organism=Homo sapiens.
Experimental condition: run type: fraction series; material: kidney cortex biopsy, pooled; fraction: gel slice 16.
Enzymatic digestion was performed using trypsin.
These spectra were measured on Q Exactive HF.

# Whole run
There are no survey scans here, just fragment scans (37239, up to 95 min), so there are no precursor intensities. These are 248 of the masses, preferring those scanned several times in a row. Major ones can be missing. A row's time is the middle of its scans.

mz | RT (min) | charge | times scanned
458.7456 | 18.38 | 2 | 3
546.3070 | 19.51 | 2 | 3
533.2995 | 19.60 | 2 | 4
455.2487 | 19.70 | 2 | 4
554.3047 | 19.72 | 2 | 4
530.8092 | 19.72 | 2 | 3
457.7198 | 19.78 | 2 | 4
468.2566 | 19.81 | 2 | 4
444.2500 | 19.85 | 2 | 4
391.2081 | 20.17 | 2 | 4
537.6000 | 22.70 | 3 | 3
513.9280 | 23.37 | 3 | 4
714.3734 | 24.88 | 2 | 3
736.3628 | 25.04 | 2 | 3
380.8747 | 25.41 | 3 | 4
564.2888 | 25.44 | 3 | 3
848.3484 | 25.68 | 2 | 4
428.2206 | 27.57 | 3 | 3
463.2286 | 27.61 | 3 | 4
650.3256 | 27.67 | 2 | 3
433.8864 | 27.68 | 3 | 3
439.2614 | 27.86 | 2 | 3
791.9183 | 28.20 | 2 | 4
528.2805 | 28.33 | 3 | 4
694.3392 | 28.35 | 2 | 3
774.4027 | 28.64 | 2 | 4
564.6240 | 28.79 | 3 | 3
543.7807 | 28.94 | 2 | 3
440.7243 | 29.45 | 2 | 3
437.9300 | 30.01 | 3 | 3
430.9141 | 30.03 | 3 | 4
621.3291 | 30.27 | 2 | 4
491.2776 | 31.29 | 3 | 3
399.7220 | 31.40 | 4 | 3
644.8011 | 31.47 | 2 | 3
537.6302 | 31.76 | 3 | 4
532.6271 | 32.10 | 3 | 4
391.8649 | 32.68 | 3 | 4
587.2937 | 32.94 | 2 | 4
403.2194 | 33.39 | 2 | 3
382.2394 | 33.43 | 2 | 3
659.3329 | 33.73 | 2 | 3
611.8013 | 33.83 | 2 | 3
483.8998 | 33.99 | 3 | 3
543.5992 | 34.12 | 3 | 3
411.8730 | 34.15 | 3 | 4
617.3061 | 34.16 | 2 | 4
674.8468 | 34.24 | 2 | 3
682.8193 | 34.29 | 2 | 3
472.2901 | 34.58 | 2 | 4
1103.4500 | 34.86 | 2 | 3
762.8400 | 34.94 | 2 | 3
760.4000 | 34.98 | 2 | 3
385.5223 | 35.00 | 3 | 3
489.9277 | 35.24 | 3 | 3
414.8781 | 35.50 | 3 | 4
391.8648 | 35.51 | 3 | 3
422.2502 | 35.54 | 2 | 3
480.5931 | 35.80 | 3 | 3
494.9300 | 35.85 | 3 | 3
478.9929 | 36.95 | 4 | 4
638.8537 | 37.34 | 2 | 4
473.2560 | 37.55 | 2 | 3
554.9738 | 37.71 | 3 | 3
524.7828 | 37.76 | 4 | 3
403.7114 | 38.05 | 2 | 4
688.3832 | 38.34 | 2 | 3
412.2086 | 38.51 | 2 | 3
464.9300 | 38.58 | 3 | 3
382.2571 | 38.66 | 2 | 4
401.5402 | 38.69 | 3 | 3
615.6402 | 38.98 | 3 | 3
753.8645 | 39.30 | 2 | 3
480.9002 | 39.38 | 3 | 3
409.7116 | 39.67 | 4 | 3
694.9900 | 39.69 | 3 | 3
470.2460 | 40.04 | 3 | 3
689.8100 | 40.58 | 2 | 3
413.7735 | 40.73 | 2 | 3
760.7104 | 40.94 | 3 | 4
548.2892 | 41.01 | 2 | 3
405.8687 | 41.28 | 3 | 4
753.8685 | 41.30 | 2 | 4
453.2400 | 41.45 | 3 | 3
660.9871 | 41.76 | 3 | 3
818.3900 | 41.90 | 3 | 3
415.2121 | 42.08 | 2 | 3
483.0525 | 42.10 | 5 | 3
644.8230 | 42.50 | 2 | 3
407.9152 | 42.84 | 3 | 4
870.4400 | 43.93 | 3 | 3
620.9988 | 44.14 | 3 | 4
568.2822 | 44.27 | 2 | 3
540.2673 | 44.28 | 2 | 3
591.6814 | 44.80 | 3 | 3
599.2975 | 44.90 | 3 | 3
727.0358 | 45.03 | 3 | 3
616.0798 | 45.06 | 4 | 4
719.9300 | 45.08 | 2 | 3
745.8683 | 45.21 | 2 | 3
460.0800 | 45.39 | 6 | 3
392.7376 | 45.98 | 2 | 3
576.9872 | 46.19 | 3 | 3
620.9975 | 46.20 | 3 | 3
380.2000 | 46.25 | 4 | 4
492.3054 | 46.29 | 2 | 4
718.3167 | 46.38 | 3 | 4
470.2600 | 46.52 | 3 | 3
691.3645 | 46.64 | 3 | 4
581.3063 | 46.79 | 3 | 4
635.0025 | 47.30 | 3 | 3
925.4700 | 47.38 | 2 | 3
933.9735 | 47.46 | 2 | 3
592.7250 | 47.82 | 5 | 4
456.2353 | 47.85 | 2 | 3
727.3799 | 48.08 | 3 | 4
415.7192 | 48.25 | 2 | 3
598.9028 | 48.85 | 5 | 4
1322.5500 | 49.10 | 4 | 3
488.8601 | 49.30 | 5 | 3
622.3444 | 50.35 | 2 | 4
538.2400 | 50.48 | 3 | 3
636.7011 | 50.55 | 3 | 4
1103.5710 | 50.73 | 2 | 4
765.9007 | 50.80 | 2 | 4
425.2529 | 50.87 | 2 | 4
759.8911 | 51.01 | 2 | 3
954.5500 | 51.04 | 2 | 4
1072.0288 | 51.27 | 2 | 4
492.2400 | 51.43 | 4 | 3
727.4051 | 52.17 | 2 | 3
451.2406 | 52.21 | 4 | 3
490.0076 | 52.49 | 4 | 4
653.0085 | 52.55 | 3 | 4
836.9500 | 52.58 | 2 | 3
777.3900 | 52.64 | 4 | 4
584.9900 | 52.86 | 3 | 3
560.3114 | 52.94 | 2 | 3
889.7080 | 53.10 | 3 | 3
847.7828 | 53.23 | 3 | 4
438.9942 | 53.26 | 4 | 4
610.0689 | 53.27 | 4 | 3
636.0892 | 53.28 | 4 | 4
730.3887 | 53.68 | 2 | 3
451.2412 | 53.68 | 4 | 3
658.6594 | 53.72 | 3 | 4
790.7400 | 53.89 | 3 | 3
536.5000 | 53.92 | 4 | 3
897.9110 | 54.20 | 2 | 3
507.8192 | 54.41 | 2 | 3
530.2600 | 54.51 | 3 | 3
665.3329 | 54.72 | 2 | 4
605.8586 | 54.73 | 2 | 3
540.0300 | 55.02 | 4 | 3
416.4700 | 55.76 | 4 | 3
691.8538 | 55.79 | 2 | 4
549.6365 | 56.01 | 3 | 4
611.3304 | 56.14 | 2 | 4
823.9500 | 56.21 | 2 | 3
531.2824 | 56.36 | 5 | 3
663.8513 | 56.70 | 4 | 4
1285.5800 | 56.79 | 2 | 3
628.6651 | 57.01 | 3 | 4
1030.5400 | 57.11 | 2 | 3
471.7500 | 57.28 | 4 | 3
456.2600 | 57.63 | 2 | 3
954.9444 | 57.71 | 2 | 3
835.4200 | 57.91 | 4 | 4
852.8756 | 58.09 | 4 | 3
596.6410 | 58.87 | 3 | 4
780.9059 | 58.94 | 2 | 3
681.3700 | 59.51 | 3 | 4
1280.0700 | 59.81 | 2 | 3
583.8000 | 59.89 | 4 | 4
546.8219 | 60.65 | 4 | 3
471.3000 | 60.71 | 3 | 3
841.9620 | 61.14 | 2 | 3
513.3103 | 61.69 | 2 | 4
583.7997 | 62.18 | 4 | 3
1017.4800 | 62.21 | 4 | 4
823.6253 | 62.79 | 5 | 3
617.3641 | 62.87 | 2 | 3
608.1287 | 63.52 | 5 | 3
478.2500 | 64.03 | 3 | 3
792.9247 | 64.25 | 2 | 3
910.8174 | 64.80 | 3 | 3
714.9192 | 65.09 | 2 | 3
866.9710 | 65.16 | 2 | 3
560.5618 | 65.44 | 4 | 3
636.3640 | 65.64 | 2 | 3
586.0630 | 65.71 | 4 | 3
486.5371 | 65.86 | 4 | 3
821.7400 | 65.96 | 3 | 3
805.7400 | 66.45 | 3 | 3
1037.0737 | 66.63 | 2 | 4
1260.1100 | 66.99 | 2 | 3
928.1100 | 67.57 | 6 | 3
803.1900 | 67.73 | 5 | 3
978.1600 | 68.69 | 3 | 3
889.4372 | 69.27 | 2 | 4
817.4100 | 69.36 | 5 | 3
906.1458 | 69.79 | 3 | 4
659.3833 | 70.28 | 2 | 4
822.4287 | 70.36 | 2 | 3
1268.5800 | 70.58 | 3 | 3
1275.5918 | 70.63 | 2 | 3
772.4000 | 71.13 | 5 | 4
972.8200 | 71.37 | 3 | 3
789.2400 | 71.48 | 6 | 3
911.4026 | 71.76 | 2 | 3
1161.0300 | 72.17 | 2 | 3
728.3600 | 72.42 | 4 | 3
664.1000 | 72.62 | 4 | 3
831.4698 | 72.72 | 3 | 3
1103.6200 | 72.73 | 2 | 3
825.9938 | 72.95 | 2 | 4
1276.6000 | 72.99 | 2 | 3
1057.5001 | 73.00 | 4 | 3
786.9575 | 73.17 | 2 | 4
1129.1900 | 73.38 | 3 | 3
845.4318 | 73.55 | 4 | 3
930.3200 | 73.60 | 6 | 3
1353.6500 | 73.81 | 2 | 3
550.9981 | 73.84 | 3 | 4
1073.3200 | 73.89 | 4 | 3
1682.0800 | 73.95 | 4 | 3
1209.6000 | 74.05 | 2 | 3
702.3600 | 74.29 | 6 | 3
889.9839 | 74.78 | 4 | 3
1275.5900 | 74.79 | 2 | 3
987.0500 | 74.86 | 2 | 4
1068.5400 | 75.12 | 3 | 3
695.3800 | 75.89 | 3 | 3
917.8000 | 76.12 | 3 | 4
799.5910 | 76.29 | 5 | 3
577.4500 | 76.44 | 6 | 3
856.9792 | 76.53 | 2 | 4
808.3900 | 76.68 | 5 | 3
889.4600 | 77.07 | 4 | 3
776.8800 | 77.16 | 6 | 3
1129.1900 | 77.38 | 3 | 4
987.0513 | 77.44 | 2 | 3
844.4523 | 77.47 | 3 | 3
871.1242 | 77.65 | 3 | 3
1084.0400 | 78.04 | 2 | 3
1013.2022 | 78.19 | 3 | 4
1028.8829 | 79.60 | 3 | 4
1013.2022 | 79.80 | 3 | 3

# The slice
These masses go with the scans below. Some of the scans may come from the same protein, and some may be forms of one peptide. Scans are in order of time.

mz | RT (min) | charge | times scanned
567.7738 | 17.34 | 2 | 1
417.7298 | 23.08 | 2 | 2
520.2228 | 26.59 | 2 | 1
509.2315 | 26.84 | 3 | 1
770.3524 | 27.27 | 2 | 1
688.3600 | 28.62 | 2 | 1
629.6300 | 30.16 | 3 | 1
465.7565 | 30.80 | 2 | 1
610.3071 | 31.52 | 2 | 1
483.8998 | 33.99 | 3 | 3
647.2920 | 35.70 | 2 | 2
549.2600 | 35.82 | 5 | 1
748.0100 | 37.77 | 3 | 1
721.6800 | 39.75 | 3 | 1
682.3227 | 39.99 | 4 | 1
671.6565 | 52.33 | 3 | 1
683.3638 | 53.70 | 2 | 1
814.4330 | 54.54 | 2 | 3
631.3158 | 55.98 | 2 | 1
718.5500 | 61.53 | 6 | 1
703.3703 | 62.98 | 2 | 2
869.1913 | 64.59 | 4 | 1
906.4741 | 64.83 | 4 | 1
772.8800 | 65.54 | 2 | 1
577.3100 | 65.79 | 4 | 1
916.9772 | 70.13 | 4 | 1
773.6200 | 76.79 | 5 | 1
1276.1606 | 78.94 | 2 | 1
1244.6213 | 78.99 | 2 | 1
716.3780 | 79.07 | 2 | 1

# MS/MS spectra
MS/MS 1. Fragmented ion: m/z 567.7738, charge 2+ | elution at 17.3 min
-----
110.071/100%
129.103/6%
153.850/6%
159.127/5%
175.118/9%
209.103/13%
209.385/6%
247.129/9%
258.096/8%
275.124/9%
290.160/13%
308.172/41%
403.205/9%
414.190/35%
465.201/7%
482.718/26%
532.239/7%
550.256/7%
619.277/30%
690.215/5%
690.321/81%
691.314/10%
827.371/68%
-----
Fragment annotation:
175.12: y1 +R
403.21: y3 +NN
532.24: y4 +E
619.28: y5 +S
690.32: y6 +A
827.37: y7 +H
414.19: y7^2
482.72: y8^2 +H
308.17: b3 +VAH
290.16: b3-18
209.10: int. AH
247.13: int. HH-28
275.12: int. HH
110.07: imm(H)
Possible identities: {"VAHHASENNR": "99%"}

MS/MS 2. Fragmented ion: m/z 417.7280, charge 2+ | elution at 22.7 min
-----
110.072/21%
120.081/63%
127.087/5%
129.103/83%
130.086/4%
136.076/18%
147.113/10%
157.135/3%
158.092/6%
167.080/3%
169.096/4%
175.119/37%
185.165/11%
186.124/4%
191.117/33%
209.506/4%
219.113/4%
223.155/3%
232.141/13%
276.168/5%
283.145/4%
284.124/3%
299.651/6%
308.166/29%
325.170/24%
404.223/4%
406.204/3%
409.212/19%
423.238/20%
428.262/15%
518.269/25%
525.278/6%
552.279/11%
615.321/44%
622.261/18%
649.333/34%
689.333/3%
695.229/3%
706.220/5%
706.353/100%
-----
Fragment annotation:
175.12: y1 +R
276.17: y2 +T
423.24: y3 +F
552.28: y4 +E
649.33: y5 +P
325.17: y5^2
706.35: y6 +G
186.12: b2 +KG
158.09: y1-17
689.33: y6-17
169.10: b2-17
409.21: p-17^2
284.12: int. GPE
120.08: imm(F)
Possible identities: {"KGPEFTR": "99%"}

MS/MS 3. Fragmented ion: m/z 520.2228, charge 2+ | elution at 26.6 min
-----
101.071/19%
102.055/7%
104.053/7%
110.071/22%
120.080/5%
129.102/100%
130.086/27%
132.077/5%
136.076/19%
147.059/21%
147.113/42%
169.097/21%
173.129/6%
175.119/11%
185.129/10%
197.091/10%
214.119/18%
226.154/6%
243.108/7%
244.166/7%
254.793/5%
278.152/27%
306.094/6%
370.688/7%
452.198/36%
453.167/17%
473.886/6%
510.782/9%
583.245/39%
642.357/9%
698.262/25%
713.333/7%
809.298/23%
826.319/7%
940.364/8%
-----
Fragment annotation:
147.11: y1 +K
278.15: y2 +M
452.20: y3 +C(pam)
583.25: y4 +M
698.26: y5 +D
826.32: y6 +Q
940.36: y7 +N
214.12: b2 +VN
129.10: y1-18
130.09: y1-17
809.30: y6-17
197.09: b2-17
243.11: int. NQ
306.09: int. MC(pam)
101.07: imm(Q)
104.05: imm(M)
Possible identities: {"VNQDMC(pam)MK": "90%"}

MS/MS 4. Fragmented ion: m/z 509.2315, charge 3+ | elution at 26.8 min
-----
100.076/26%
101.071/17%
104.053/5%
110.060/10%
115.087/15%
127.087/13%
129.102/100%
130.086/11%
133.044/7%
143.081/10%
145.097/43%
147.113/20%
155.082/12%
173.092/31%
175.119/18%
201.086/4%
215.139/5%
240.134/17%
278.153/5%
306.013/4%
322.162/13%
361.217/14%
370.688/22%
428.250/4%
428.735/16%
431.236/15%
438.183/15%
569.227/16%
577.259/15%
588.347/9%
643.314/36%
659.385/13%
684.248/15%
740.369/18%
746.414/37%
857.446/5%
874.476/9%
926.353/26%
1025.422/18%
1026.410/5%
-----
Fragment annotation:
147.11: y1 +K
278.15: y2 +M
438.18: y3 +C(cam)
569.23: y4 +M
684.25: y5 +D
926.35: y7 +NQ
1025.42: y8 +V
577.26: y9^2 +K
173.09: b2 +AT
129.10: y1-18
130.09: y1-17
155.08: b2-18
145.10: a2
428.25: int. AEKV
101.07: imm(Q)
104.05: imm(M)
133.04: imm(C(cam))
Possible identities: {"ATAEKVNQDMC(cam)MK": "99%"}

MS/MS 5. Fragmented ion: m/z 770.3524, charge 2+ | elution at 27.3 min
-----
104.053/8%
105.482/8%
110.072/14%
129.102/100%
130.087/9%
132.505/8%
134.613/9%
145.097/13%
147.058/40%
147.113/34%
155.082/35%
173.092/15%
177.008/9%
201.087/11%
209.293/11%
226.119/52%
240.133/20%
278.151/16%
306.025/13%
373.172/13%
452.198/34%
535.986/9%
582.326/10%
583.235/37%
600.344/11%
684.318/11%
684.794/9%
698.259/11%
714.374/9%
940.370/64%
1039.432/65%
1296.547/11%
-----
Relative to scan 4, the neutral mass is about 14.02 Da heavier. Shared peaks include scan 4's b2, y1 and y2. Moved by the same mass: that scan's y3 to 452.20, y4 to 583.24, y5 to 698.26, y7 to 940.37, y8 to 1039.43.
Fragment annotation:
147.11: y1 +K
278.15: y2 +M
452.20: y3 +C(pam)
583.24: y4 +M
698.26: y5 +D
940.37: y7 +NQ
1039.43: y8 +V
684.32: y11^2 +AEK
173.09: b2 +AT
373.17: b4 +AE
600.34: b6 +KV
714.37: b7 +N
129.10: y1-18
130.09: y1-17
155.08: b2-18
226.12: b3-18
582.33: b6-18
145.10: a2
201.09: int. AE
104.05: imm(M)
Possible identities: {"ATAEKVNQDMC(pam)MK": "90%"}

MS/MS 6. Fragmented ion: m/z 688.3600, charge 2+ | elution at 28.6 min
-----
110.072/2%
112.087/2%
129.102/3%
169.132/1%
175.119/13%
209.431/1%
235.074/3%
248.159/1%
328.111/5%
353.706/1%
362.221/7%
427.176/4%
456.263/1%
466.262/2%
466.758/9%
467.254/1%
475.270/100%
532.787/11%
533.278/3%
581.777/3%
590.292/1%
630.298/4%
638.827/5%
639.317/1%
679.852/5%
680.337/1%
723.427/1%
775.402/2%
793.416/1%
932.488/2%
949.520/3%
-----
Fragment annotation:
175.12: y1 +R
723.43: y6
362.22: y6^2
949.52: y8 +PE
475.27: y8^2
532.79: y9^2 +D
590.29: y10^2 +D
638.83: y11^2 +P
427.18: b4
456.26: y4-17
353.71: y6-17^2
932.49: y8-17
466.26: y8-18^2
466.76: y8-17^2
581.78: y10-17^2
630.30: y11-17^2
169.13: a2
679.85: p-17^2
328.11: int. PDD
110.07: imm(H)
112.09: imm(R-17)
Possible identities: {"VPDDPEHLAARR": "98%"}

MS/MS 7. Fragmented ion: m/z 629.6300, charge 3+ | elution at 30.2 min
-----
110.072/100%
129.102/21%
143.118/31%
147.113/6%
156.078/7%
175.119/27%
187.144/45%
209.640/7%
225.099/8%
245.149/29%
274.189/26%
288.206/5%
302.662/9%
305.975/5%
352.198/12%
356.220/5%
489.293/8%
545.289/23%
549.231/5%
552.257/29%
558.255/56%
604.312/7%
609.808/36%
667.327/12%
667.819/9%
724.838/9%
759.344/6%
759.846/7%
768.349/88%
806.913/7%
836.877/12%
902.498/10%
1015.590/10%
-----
Fragment annotation:
175.12: y1 +R
489.29: y4 +SRA
245.15: y4^2
604.31: y5 +D
302.66: y5^2
545.29: y10^2
609.81: y11^2 +E
667.33: y12^2 +D
724.84: y13^2 +D
768.35: y14^2 +S
836.88: y15^2 +H
558.26: y15^3
352.20: b3 +TLH
759.34: y14-18^2
759.85: y14-17^2
187.14: a2
225.10: int. HS
110.07: imm(H)
Possible identities: {"TLHSDDEGTVLDDSRAR": "90%"}

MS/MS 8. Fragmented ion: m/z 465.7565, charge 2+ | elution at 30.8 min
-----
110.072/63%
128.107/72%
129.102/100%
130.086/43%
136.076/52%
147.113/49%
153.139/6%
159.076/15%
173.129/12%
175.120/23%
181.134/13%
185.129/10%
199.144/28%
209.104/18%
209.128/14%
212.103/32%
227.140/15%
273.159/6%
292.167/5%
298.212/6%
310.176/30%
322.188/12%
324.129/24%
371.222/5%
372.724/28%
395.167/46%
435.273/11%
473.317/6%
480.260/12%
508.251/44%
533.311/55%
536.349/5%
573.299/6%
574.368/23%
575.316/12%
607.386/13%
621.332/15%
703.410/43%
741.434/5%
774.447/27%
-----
Fragment annotation:
147.11: y1 +K
310.18: y2 +Y
536.35: y4 +LI
607.39: y5 +A
372.72: y6^2 +H
324.13: b3 +DAH
395.17: b4 +A
508.25: b5 +L
621.33: b6 +I
129.10: y1-18
130.09: y1-17
292.17: y2-18
159.08: a2
480.26: a5
185.13: int. AL
209.10: int. AH
298.21: int. ALI
322.19: int. HAL
435.27: int. HALI
110.07: imm(H)
136.08: imm(Y)
Possible identities: {"DAHALIYK": "99%"}

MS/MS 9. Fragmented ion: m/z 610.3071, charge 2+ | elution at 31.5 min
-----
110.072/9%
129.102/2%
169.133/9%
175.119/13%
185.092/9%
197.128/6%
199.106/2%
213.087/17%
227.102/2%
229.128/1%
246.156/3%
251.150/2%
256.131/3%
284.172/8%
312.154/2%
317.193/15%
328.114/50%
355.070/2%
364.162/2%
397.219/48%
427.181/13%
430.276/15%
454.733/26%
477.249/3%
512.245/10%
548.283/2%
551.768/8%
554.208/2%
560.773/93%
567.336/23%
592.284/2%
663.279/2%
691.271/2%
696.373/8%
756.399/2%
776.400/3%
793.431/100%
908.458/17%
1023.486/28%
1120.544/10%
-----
Compared with scan 6, the neutral mass is about 156.11 Da lighter. The peaks in common include scan 6's b4 and y1. Shifted by that mass, divided by the ion's charge: scan 6's y6^2 to 284.17 (y5^2 here), y8 to 793.43 (y7 here), y8^2 to 397.22 (y7^2 here), y9^2 to 454.73 (y8^2 here), y10^2 to 512.25 (y9^2 here).
Fragment annotation:
175.12: y1 +R
246.16: y2 +A
317.19: y3 +A
430.28: y4 +L
567.34: y5 +H
284.17: y5^2
696.37: y6 +E
793.43: y7 +P
397.22: y7^2
908.46: y8 +D
454.73: y8^2
1023.49: y9 +D
512.25: y9^2
1120.54: y10 +P
560.77: y10^2
197.13: b2 +VP
312.15: b3 +D
427.18: b4 +D
229.13: y2-17
776.40: y7-17
551.77: y10-18^2
169.13: a2
185.09: int. PD-28
199.11: int. PE-28
213.09: int. PD
227.10: int. PE
251.15: int. HL
328.11: int. PDD
364.16: int. PEH
477.25: int. PEHL
548.28: int. PEHLA
554.21: int. PDDPE
691.27: int. PDDPEH
110.07: imm(H)
Possible identities: {"VPDDPEHLAAR": "99%"}

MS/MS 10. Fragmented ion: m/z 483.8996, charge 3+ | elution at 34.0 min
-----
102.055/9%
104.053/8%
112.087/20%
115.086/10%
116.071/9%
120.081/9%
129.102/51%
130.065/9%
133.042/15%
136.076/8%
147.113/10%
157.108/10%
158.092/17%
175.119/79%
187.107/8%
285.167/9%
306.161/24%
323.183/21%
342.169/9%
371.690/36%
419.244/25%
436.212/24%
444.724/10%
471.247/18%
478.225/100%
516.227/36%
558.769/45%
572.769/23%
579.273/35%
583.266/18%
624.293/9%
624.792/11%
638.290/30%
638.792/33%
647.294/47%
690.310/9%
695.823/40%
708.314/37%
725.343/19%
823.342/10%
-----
Fragment annotation:
175.12: y1 +R
306.16: y2 +M
419.24: y3 +L
579.27: y4 +C(cam)
708.31: y5 +E
823.34: y6 +D
583.27: y8^2 +WR
647.29: y9^2 +Q
285.17: b2 +RQ
471.25: b3 +W
371.69: b5^2 +RD
436.21: b6^2 +E
516.23: b7^2 +C(cam)
572.77: b8^2 +L
638.29: b9^2 +M
157.11: y1-18
158.09: y1-17
690.31: y5-18
725.34: b5-17
478.23: p-17^3
102.06: imm(E)
104.05: imm(M)
112.09: imm(R-17)
133.04: imm(C(cam))
638.79: b9^2+i
Possible identities: {"RQWRDEC(cam)LMR": "99%"}

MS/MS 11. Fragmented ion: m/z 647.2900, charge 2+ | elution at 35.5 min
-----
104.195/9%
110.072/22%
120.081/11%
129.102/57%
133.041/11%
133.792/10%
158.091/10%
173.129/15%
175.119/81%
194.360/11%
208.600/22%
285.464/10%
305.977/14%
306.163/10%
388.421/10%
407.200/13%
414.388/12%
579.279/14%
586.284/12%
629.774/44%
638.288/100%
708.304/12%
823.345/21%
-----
Against scan 10, this peptide measures about 156.11 Da lighter. Shared peaks include that scan's y1, y2, y4, y5 and y6.
Fragment annotation:
175.12: y1 +R
306.16: y2 +M
579.28: y4 +C(cam)L
708.30: y5 +E
823.35: y6 +D
586.28: b4
158.09: y1-17
638.29: p-18^2
Possible identities: {"QWRDEC(cam)LMR": "90%"}

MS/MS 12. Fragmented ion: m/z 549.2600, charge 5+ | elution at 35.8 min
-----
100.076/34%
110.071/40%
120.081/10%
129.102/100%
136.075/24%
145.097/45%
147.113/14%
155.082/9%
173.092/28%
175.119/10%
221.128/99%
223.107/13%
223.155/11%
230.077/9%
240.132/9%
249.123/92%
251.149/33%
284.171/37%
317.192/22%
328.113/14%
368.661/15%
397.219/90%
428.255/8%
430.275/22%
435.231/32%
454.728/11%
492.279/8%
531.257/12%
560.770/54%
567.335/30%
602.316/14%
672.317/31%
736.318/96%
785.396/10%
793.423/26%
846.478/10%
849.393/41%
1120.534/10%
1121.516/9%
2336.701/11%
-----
Fragment annotation:
175.12: y1 +R
317.19: y3 +AA
430.28: y4 +L
567.34: y5 +H
284.17: y5^2
793.42: y7 +PE
397.22: y7^2
454.73: y8^2 +D
1120.53: y10 +PD
560.77: y10^2
1121.52: y19^2
173.09: b2 +AT
155.08: b2-18
145.10: a2
328.11: int. PDD
110.07: imm(H)
Possible identities: {"ATAEKVNQDM(ox)C(cam)MKVPDDPEHLAAR": "45%", "ATAEKVNQDMC(cam)M(ox)KVPDDPEHLAAR": "45%"}

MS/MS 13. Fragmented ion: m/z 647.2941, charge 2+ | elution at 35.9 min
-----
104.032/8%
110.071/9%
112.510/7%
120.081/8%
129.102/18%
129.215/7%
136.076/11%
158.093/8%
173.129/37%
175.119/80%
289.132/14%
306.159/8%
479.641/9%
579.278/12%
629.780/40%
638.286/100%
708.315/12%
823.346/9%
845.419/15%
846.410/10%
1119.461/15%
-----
Same precursor as scan 11 and at about the same time. Shared peaks include that scan's y1, y2, y4, y5 and y6.
Fragment annotation:
175.12: y1 +R
306.16: y2 +M
579.28: y4 +C(cam)L
708.32: y5 +E
823.35: y6 +D
1119.46: b8
158.09: y1-17
289.13: y2-17
638.29: p-18^2
Possible identities: {"QWRDEC(cam)LMR": "99%"}

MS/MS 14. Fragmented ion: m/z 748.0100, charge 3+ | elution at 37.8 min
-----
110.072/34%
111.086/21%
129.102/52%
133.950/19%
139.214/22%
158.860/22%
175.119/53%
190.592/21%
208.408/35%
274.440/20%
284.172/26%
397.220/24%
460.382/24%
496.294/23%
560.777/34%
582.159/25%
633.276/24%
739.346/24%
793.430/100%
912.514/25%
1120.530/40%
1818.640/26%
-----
Fragment annotation:
175.12: y1 +R
284.17: y5^2
793.43: y7 +PE
397.22: y7^2
1120.53: y10 +PDD
560.78: y10^2
110.07: imm(H)
Possible identities: {"VNQDM(ox)C(cam)MKVPDDPEHLAAR": "30%", "VNQDMC(cam)M(ox)KVPDDPEHLAAR": "25%"}

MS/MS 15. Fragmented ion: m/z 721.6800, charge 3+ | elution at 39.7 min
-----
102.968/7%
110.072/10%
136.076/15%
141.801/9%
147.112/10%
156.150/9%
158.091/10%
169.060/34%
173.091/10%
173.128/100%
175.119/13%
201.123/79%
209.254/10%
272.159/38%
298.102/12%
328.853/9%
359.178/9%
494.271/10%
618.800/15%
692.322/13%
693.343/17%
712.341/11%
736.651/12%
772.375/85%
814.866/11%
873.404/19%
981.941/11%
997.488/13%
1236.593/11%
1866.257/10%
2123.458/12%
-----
Fragment annotation:
175.12: y1 +R
772.38: y6
1236.59: y10
618.80: y10^2
814.87: y13^2 +YDN
201.12: b2 +SI
272.16: b3 +A
158.09: y1-17
173.13: a2
110.07: imm(H)
136.08: imm(Y)
Possible identities: {"SIAVYYDNPHMVPPDKC(cam)R picked at isotope +1": "85%"}

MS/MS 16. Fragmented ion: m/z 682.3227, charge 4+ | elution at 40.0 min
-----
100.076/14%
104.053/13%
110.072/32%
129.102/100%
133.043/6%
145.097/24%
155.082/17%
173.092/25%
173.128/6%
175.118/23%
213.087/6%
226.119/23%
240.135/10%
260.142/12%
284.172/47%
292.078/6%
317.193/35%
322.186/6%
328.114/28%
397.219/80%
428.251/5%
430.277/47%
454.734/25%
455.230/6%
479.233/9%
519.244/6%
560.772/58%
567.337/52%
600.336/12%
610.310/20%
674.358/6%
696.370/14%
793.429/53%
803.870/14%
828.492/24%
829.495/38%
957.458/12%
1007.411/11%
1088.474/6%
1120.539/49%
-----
Relative to scan 9, this peptide measures about 1506.66 Da heavier. Recurring here: that scan's y5, y5^2, y6, y7, y7^2, y8^2, y10 and y10^2.
Fragment annotation:
175.12: y1 +R
317.19: y3 +AA
430.28: y4 +L
567.34: y5 +H
284.17: y5^2
696.37: y6 +E
793.43: y7 +P
397.22: y7^2
454.73: y8^2 +D
1120.54: y10 +PD
560.77: y10^2
610.31: y11^2 +V
674.36: y12^2 +K
173.09: b2 +AT
600.34: b6
957.46: b9 +NQD
479.23: b9^2
803.87: b14^2
155.08: b2-18
226.12: b3-18
145.10: a2
213.09: int. PD
260.14: int. MK
292.08: int. MC(cam)
322.19: int. HLA
328.11: int. PDD
428.25: int. AEKV
519.24: int. C(cam)MKV
104.05: imm(M)
110.07: imm(H)
133.04: imm(C(cam))
Possible identities: {"ATAEKVNQDMC(cam)MKVPDDPEHLAAR": "99%"}

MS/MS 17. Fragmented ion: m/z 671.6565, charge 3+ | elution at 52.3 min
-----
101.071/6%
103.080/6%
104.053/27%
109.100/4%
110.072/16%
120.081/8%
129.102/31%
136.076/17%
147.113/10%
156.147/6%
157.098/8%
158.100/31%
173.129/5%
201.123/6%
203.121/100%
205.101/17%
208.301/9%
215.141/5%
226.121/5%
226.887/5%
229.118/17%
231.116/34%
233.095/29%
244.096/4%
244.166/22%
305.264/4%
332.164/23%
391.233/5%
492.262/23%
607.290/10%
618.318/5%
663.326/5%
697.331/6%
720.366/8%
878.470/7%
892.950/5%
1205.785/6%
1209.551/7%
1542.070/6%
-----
Fragment annotation:
147.11: y1 +K
492.26: y4 +GC(cam)K
607.29: y5 +D
720.37: y6 +I
1209.55: y10
231.12: b2 +MV
332.16: b3 +T
129.10: y1-18
203.12: a2
173.13: int. VT-28
201.12: int. VT
205.10: int. TM-28
229.12: int. VE
233.10: int. TM
101.07: imm(Q)
104.05: imm(M)
Possible identities: {"MVTMVEIDQM(ox)VIDGC(cam)KK": "85%", "MVTM(ox)VEIDQMVIDGC(cam)KK": "5%"}

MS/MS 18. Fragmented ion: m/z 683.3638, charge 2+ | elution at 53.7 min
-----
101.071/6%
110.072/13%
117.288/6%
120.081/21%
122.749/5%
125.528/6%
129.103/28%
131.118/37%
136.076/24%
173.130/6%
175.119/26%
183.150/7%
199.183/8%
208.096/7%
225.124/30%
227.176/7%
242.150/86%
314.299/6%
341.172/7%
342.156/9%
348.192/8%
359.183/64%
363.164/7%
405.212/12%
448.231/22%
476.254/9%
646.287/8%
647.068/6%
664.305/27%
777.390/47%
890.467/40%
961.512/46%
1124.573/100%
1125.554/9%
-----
Fragment annotation:
175.12: y1 +R
448.23: y3 +AW(ox)
664.31: y5 +SE
777.39: y6 +I
890.47: y7 +I
961.51: y8 +A
1124.57: y9 +Y
242.15: b2 +LQ
405.21: b3 +Y
476.25: b4 +A
359.18: y2-18
225.12: b2-17
199.18: int. II-28
227.18: int. II
348.19: int. YAI
363.16: int. QYA
101.07: imm(Q)
136.08: imm(Y)
Possible identities: {"LQYAIISEAW(ox)R": "75%"}

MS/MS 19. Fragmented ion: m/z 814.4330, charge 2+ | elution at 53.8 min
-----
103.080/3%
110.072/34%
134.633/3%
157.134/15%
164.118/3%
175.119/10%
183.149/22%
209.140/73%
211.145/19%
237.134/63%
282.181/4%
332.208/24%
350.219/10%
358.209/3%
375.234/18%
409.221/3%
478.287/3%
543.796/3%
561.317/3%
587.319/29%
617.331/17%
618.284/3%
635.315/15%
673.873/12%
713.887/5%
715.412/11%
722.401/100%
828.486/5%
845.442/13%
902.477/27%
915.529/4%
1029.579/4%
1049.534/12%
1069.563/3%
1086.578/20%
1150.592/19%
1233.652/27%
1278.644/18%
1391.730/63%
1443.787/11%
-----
Fragment annotation:
175.12: y1 +R
409.22: y3 +FS
635.32: y5 +PE
845.44: y7 +PI
902.48: y8 +G
1049.53: y9 +F
1150.59: y10 +T
1278.64: y11 +Q
1391.73: y12 +L
237.13: b2 +HV
350.22: b3 +L
618.28: y5-17
332.21: b3-18
561.32: b5-18
209.14: a2
183.15: int. PI-28
211.15: int. PI
110.07: imm(H)
Possible identities: {"HVLQTFGPIPEFSR": "99%"}
Probably mixed in: AIPLFGNSLKPDSLR (2+, m/z 814.46): b3 282.18, y3 375.23, y5 587.32, y6 715.41, y8 915.53, y11 1233.65, y13 1443.79

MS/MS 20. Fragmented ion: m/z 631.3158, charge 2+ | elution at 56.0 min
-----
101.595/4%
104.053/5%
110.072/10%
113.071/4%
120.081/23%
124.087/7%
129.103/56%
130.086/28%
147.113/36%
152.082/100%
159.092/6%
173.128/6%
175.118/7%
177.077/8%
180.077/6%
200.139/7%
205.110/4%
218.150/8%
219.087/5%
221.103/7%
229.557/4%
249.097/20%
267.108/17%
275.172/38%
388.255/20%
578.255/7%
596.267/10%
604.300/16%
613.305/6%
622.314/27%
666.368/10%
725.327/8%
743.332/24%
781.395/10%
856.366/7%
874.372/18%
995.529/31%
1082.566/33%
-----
Fragment annotation:
147.11: y1 +K
218.15: y2 +A
275.17: y3 +G
388.26: y4 +L
666.37: y6 +FM
781.40: y7 +D
995.53: y9 +TL
1082.57: y10 +S
180.08: b1 +(ac)-H
267.11: b2 +S
596.27: b5 +TLD
743.33: b6 +F
874.37: b7 +M
129.10: y1-18
130.09: y1-17
200.14: y2-18
249.10: b2-18
578.26: b5-18
725.33: b6-18
856.37: b7-18
152.08: a1
622.31: p-18^2
104.05: imm(M)
110.07: imm(H)
120.08: imm(F)
Possible identities: {"(ac)-HSTLDFMLGAK": "90%"}

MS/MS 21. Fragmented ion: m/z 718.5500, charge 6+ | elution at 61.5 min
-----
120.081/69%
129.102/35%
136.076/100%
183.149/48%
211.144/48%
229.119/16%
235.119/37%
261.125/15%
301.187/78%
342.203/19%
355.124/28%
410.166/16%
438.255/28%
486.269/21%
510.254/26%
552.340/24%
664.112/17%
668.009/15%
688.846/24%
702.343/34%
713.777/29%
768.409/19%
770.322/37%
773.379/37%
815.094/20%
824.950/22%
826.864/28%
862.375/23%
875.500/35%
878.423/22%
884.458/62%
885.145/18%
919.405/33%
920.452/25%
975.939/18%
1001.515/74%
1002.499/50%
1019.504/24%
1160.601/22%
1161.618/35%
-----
Fragment annotation:
884.46: y16^2
1001.52: y18^2 +PH
668.01: y18^3
1019.50: b9
510.25: b9^2
688.85: b12^2 +PPY
129.10: y1-18
261.13: y2-17
1002.50: b9-17
342.20: int. LVE
552.34: int. PLVEL
136.08: imm(Y)
Possible identities: {"QC(cam)IVAHPVNPPYYIPLVELVPHPETAPTTVDRTHALMK picked at isotope +2": "60%"}

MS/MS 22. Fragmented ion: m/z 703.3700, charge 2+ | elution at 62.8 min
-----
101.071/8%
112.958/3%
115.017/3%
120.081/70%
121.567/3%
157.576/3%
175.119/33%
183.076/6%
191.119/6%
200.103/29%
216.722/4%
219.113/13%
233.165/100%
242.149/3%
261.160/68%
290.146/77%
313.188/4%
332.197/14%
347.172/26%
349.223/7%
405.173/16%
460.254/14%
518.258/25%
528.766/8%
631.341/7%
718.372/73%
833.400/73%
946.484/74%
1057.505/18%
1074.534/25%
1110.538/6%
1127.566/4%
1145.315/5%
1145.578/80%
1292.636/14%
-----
Fragment annotation:
175.12: y1 +R
290.15: y2 +D
405.17: y3 +D
518.26: y4 +I
631.34: y5 +I
718.37: y6 +S
833.40: y7 +D
946.48: y8 +L
1074.53: y9 +Q
1145.58: y10 +A
1292.64: y11 +F
261.16: b2 +IF
332.20: b3 +A
460.25: b4 +Q
528.77: y9-18^2
1127.57: y10-18
233.17: a2
191.12: int. FA-28
200.10: int. AQ
219.11: int. FA
242.15: int. QL
313.19: int. AQL
347.17: int. FAQ
101.07: imm(Q)
120.08: imm(F)
Possible identities: {"IFAQLDSIIDDR": "99%"}

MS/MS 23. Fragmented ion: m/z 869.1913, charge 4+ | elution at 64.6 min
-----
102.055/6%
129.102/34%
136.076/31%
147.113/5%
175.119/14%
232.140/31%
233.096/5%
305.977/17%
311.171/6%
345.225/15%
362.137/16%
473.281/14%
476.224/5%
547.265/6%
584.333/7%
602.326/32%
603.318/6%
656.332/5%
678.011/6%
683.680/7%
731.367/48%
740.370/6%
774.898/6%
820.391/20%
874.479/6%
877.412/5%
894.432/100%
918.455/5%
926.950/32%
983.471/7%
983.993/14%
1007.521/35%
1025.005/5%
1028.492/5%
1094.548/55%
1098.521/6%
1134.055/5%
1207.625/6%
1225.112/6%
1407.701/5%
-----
Fragment annotation:
175.12: y1 +R
232.14: y2 +G
345.23: y3 +L
473.28: y4 +Q
602.33: y5 +E
731.37: y6 +E
894.43: y7 +Y
1007.52: y8 +L
1094.55: y9 +S
1207.63: y10 +L
1407.70: y12 +EA
584.33: b5
740.37: b13^2
820.39: b14^2 +C(cam)
547.27: b14^3
926.95: b16^2 +VN
1098.52: b19^2 +LTE
1134.06: b20^2 +A
877.41: y7-17
918.46: b16-17^2
1025.01: b18-18^2
1225.11: b22-18^2
102.06: imm(E)
136.08: imm(Y)
Possible identities: {"VLKQDGKYFTQGNC(cam)VNLTEALSLYEEQLGR": "99%"}

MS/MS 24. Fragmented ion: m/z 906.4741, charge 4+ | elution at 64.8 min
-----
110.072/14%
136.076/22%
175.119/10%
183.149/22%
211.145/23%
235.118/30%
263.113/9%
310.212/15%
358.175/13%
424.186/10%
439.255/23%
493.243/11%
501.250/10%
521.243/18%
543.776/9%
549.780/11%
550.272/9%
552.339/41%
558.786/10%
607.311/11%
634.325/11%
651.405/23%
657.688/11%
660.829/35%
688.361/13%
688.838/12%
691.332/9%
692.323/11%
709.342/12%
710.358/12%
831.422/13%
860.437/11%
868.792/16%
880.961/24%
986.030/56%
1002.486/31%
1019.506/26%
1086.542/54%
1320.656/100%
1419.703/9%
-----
Fragment annotation:
175.12: y1 +R
688.36: y6
860.44: y8 +TA
1086.54: y10 +PE
543.78: y10^2
1320.66: y12 +PH
660.83: y12^2
1419.70: y13 +V
710.36: y13^2
831.42: y15^2 +EL
880.96: y16^2 +V
986.03: y18^2 +PL
657.69: y18^3
868.79: y23^3
501.25: b4
709.34: b6 +AH
1019.51: b9 +PVN
558.79: b10^2 +P
607.31: b11^2 +P
688.84: b12^2 +Y
691.33: b6-18
692.32: b6-17
1002.49: b9-17
549.78: b10-18^2
550.27: b10-17^2
183.15: int. IP-28
211.15: int. IP
235.12: int. HP
310.21: int. PLV
358.18: int. PPY
424.19: int. PYY
439.26: int. PLVE
552.34: int. PLVEL
634.33: int. PPYYI
651.41: int. PLVELV
110.07: imm(H)
136.08: imm(Y)
Possible identities: {"QC(cam)IVAHPVNPPYYIPLVELVPHPETAPTTVDR": "90%"}

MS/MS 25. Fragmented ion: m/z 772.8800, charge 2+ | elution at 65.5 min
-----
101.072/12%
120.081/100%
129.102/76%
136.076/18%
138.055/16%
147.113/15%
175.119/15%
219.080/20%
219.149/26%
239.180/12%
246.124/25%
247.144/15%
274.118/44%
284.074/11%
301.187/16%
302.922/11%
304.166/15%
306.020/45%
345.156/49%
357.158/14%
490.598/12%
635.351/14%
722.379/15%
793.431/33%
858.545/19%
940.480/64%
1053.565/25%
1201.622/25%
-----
Fragment annotation:
147.11: y1 +K
635.35: y6
722.38: y7 +S
793.43: y8 +A
940.48: y9 +F
1053.57: y10 +L
274.12: b2 +SW
345.16: b3 +A
129.10: y1-18
246.12: a2
219.08: int. AM(ox)
101.07: imm(Q)
120.08: imm(F)
Possible identities: {"SWAM(ox)LFASGGFQVK": "99%"}

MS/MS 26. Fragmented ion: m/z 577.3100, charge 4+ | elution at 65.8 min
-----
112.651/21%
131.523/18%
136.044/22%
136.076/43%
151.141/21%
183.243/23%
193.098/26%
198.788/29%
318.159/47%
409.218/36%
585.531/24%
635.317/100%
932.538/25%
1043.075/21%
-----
Fragment annotation:
409.22: y3 +FSR
635.32: y5 +PE
318.16: y5^2
136.08: imm(Y)
Possible identities: {"YSEGIKHVLQTFGPIPEFSR picked at isotope +1": "60%"}

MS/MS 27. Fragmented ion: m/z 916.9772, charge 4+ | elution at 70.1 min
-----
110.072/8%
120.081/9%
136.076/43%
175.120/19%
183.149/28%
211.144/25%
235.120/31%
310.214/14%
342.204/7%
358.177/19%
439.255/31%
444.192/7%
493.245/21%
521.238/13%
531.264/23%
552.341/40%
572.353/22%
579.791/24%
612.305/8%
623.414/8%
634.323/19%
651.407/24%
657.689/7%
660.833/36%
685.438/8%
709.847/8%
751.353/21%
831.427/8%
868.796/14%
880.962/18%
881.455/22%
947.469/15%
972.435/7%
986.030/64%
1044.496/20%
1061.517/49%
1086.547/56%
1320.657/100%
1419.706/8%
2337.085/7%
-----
Fragment annotation:
175.12: y1 +R
1086.55: y10
612.31: y11^2 +H
1320.66: y12 +P
660.83: y12^2
1419.71: y13 +V
831.43: y15^2 +EL
880.96: y16^2 +V
986.03: y18^2 +PL
657.69: y18^3
868.80: y23^3
444.19: b3 +(ac)-QC(cam)I
751.35: b6 +VAH
947.47: b8 +PV
1061.52: b9 +N
531.26: b9^2
579.79: b10^2 +P
709.85: b12^2 +PY
1044.50: b9-17
183.15: int. IP-28
211.14: int. IP
235.12: int. HP
310.21: int. PLV
342.20: int. LVE
358.18: int. PPY
439.26: int. PLVE
521.24: int. PPYY
552.34: int. PLVEL
634.32: int. PPYYI
651.41: int. PLVELV
110.07: imm(H)
136.08: imm(Y)
Possible identities: {"(ac)-QC(cam)IVAHPVNPPYYIPLVELVPHPETAPTTVDR": "30%"}

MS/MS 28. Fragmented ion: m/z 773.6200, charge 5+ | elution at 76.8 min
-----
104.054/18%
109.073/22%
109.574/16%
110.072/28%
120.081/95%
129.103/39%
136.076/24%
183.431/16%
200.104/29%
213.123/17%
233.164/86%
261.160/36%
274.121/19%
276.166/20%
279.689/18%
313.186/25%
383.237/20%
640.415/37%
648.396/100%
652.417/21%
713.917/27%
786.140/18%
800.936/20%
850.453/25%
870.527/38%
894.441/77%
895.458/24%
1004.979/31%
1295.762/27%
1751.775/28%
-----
Fragment annotation:
383.24: y3 +HVK
652.42: y6 +GLV
870.53: y8 +FA
1295.76: y12
648.40: y12^2
713.92: y13^2 +M
261.16: b2 +IF
129.10: y1-18
233.16: a2
200.10: int. AQ
274.12: int. C(cam)L
313.19: int. AQL
104.05: imm(M)
110.07: imm(H)
120.08: imm(F)
Possible identities: {"IFAQLDSIIDDRVILSSSTSC(cam)LMPSKLFAGLVHVK picked at isotope +3": "35%", "IFAQ(deam)LDSIIDDRVILSSSTSC(cam)LMPSKLFAGLVHVK picked at isotope +2": "25%"}

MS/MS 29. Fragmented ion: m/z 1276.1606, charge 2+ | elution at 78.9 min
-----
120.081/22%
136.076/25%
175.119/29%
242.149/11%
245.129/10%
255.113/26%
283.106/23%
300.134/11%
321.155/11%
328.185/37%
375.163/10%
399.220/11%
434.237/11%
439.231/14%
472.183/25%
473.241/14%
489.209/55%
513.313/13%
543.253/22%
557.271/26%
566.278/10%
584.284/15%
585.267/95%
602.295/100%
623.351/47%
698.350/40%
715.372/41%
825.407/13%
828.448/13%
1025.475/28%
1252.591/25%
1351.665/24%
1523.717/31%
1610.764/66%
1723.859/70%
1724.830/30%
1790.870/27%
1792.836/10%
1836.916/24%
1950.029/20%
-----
Fragment annotation:
175.12: y1 +R
439.23: y3 +YT
623.35: y5 +LA
825.41: y7 +SD
1025.48: y9 +AE
1351.67: y12 +VNL
1523.72: y14 +GD
1610.76: y15 +S
1723.86: y16 +L
1836.92: y17 +I
1950.03: y18 +L
375.16: b3 +(ac)-QFG
489.21: b4 +N
602.30: b5 +I
715.37: b6 +L
828.45: b7 +I
300.13: b2-18
472.18: b4-17
584.28: b5-18
585.27: b5-17
698.35: b6-17
120.08: imm(F)
136.08: imm(Y)
Possible identities: {"(ac)-QFGNILILSGDVNLAESDLAYTR": "85%"}

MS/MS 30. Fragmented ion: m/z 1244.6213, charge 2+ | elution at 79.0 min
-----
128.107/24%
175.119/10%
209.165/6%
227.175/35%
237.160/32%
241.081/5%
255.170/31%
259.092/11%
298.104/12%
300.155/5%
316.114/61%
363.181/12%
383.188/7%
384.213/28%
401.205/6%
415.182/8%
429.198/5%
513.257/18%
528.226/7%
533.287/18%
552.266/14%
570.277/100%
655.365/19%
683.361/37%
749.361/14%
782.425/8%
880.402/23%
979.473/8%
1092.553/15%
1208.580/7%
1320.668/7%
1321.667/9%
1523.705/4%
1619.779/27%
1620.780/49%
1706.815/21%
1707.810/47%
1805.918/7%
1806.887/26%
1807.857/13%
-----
Fragment annotation:
175.12: y1 +R
363.18: y3 +GM
533.29: y5 +GL
749.36: y7 +SE
880.40: y8 +M
979.47: y9 +V
1092.55: y10 +L
1320.67: y12 +LD
1619.78: y15 +PSD
1706.82: y16 +S
255.17: b2 +(ac)-LV
384.21: b3 +E
513.26: b4 +E
570.28: b5 +G
683.36: b6 +I
782.43: b7 +V
237.16: b2-18
552.27: b5-18
128.11: a1
227.18: a2
655.37: a6
241.08: int. EE-18
259.09: int. EE
298.10: int. EEG-18
300.16: int. EGI
316.11: int. EEG
415.18: int. VEEG
429.20: int. EEGI
1321.67: y12+i
1620.78: y15+i
Possible identities: {"(ac)-LVEEGIVSPSDLDLVMSEGLGMR": "90%"}

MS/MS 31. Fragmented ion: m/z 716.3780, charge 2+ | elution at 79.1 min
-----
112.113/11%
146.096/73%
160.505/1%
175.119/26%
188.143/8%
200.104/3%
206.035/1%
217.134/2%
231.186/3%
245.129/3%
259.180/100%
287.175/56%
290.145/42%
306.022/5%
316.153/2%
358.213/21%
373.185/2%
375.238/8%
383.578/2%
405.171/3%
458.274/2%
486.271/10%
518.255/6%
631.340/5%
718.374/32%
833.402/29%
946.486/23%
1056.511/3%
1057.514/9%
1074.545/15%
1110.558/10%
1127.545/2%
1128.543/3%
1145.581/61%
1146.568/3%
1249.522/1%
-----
Relative to scan 22, the neutral mass is about 26.02 Da heavier. Recurring here: that scan's y3, y4, y5, y6, y7, y8, y9 and y10. Moved by the same mass: that scan's b2 to 287.18, b3 to 358.21, b4 to 486.27.
Fragment annotation:
175.12: y1 +R
290.15: y2 +D
405.17: y3 +D
518.26: y4 +I
631.34: y5 +I
718.37: y6 +S
833.40: y7 +D
946.49: y8 +L
1074.55: y9 +Q
1145.58: y10 +A
287.18: b2 +(+26)-IF
358.21: b3 +A
486.27: b4 +Q
1057.51: y9-17
1128.54: y10-17
112.11: a1
259.18: a2
458.27: a4
200.10: int. AQ
316.15: int. LDS
Possible identities: {"(+26)-IFAQLDSIIDDR": "75%"}

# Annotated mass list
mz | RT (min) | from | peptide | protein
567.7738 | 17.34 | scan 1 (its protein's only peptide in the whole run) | VAHHASENNR | ADK (rests on one peptide)
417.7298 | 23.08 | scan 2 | KGPEFTR | RPRD1B
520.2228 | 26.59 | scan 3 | VNQDMC(pam)MK | CRYL1
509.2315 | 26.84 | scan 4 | ATAEKVNQDMC(cam)MK | CRYL1
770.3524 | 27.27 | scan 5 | ATAEKVNQDMC(pam)MK | CRYL1
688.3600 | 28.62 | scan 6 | VPDDPEHLAARR | CRYL1
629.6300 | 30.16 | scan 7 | TLHSDDEGTVLDDSRAR | AIP
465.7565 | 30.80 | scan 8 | DAHALIYK | MRPL39
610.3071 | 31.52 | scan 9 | VPDDPEHLAAR | CRYL1
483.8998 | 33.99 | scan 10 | RQWRDEC(cam)LMR | CRYL1
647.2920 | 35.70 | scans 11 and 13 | QWRDEC(cam)LMR | CRYL1
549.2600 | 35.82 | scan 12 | ATAEKVNQDM(ox)C(cam)MKVPDDPEHLAAR (site uncertain) | CRYL1
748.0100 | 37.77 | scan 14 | VNQDM(ox)C(cam)MKVPDDPEHLAAR (only a guess) | CRYL1, if the peptide is right
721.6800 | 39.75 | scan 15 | SIAVYYDNPHMVPPDKC(cam)R picked at isotope +1 | TEX264
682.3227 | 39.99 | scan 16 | ATAEKVNQDMC(cam)MKVPDDPEHLAAR | CRYL1
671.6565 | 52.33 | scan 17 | MVTMVEIDQM(ox)VIDGC(cam)KK (site uncertain) | SMS
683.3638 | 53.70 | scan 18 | LQYAIISEAW(ox)R (uncertain) | CRYL1, if the peptide is right
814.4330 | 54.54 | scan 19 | HVLQTFGPIPEFSR | CRYL1
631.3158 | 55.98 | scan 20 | (ac)-HSTLDFMLGAK | SMS
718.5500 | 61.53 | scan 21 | QC(cam)IVAHPVNPPYYIPLVELVPHPETAPTTVDRTHALMK picked at isotope +2 (uncertain) | CRYL1, if the peptide is right
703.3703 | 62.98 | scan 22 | IFAQLDSIIDDR | CRYL1
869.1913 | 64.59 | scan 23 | VLKQDGKYFTQGNC(cam)VNLTEALSLYEEQLGR | SMS
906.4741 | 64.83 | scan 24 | QC(cam)IVAHPVNPPYYIPLVELVPHPETAPTTVDR | CRYL1
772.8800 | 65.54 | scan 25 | SWAM(ox)LFASGGFQVK | CRYL1
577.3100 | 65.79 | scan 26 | YSEGIKHVLQTFGPIPEFSR picked at isotope +1 (uncertain) | CRYL1, if the peptide is right
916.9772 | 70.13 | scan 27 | (ac)-QC(cam)IVAHPVNPPYYIPLVELVPHPETAPTTVDR (only a guess) | CRYL1, if the peptide is right
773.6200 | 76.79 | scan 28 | IFAQLDSIIDDRVILSSSTSC(cam)LMPSKLFAGLVHVK picked at isotope +3 (only a guess) | CRYL1, if the peptide is right
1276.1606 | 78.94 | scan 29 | (ac)-QFGNILILSGDVNLAESDLAYTR | SMS
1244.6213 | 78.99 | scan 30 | (ac)-LVEEGIVSPSDLDLVMSEGLGMR | CRYL1
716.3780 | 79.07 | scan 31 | (+26)-IFAQLDSIIDDR (uncertain) | CRYL1, if the peptide is right

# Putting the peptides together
- Scans 3, 4, 5, 6, 9, 10, 11, 12, 13, 16, 19, 22, 24, 25 and 30: 12 peptides of Lambda-crystallin homolog (CRYL1, Q9Y2S2). These scans cover residues 20-33, 105-116, 140-171, 209-231 and 261-308 of its 319 residues. Scans 14, 18, 21, 26, 27, 28 and 31 may belong here too.
- Scans 17, 20, 23 and 29: 4 peptides of Spermine synthase (SMS, P52788). These scans cover residues 6-16, 157-179, 215-231 and 305-334 of its 366 residues.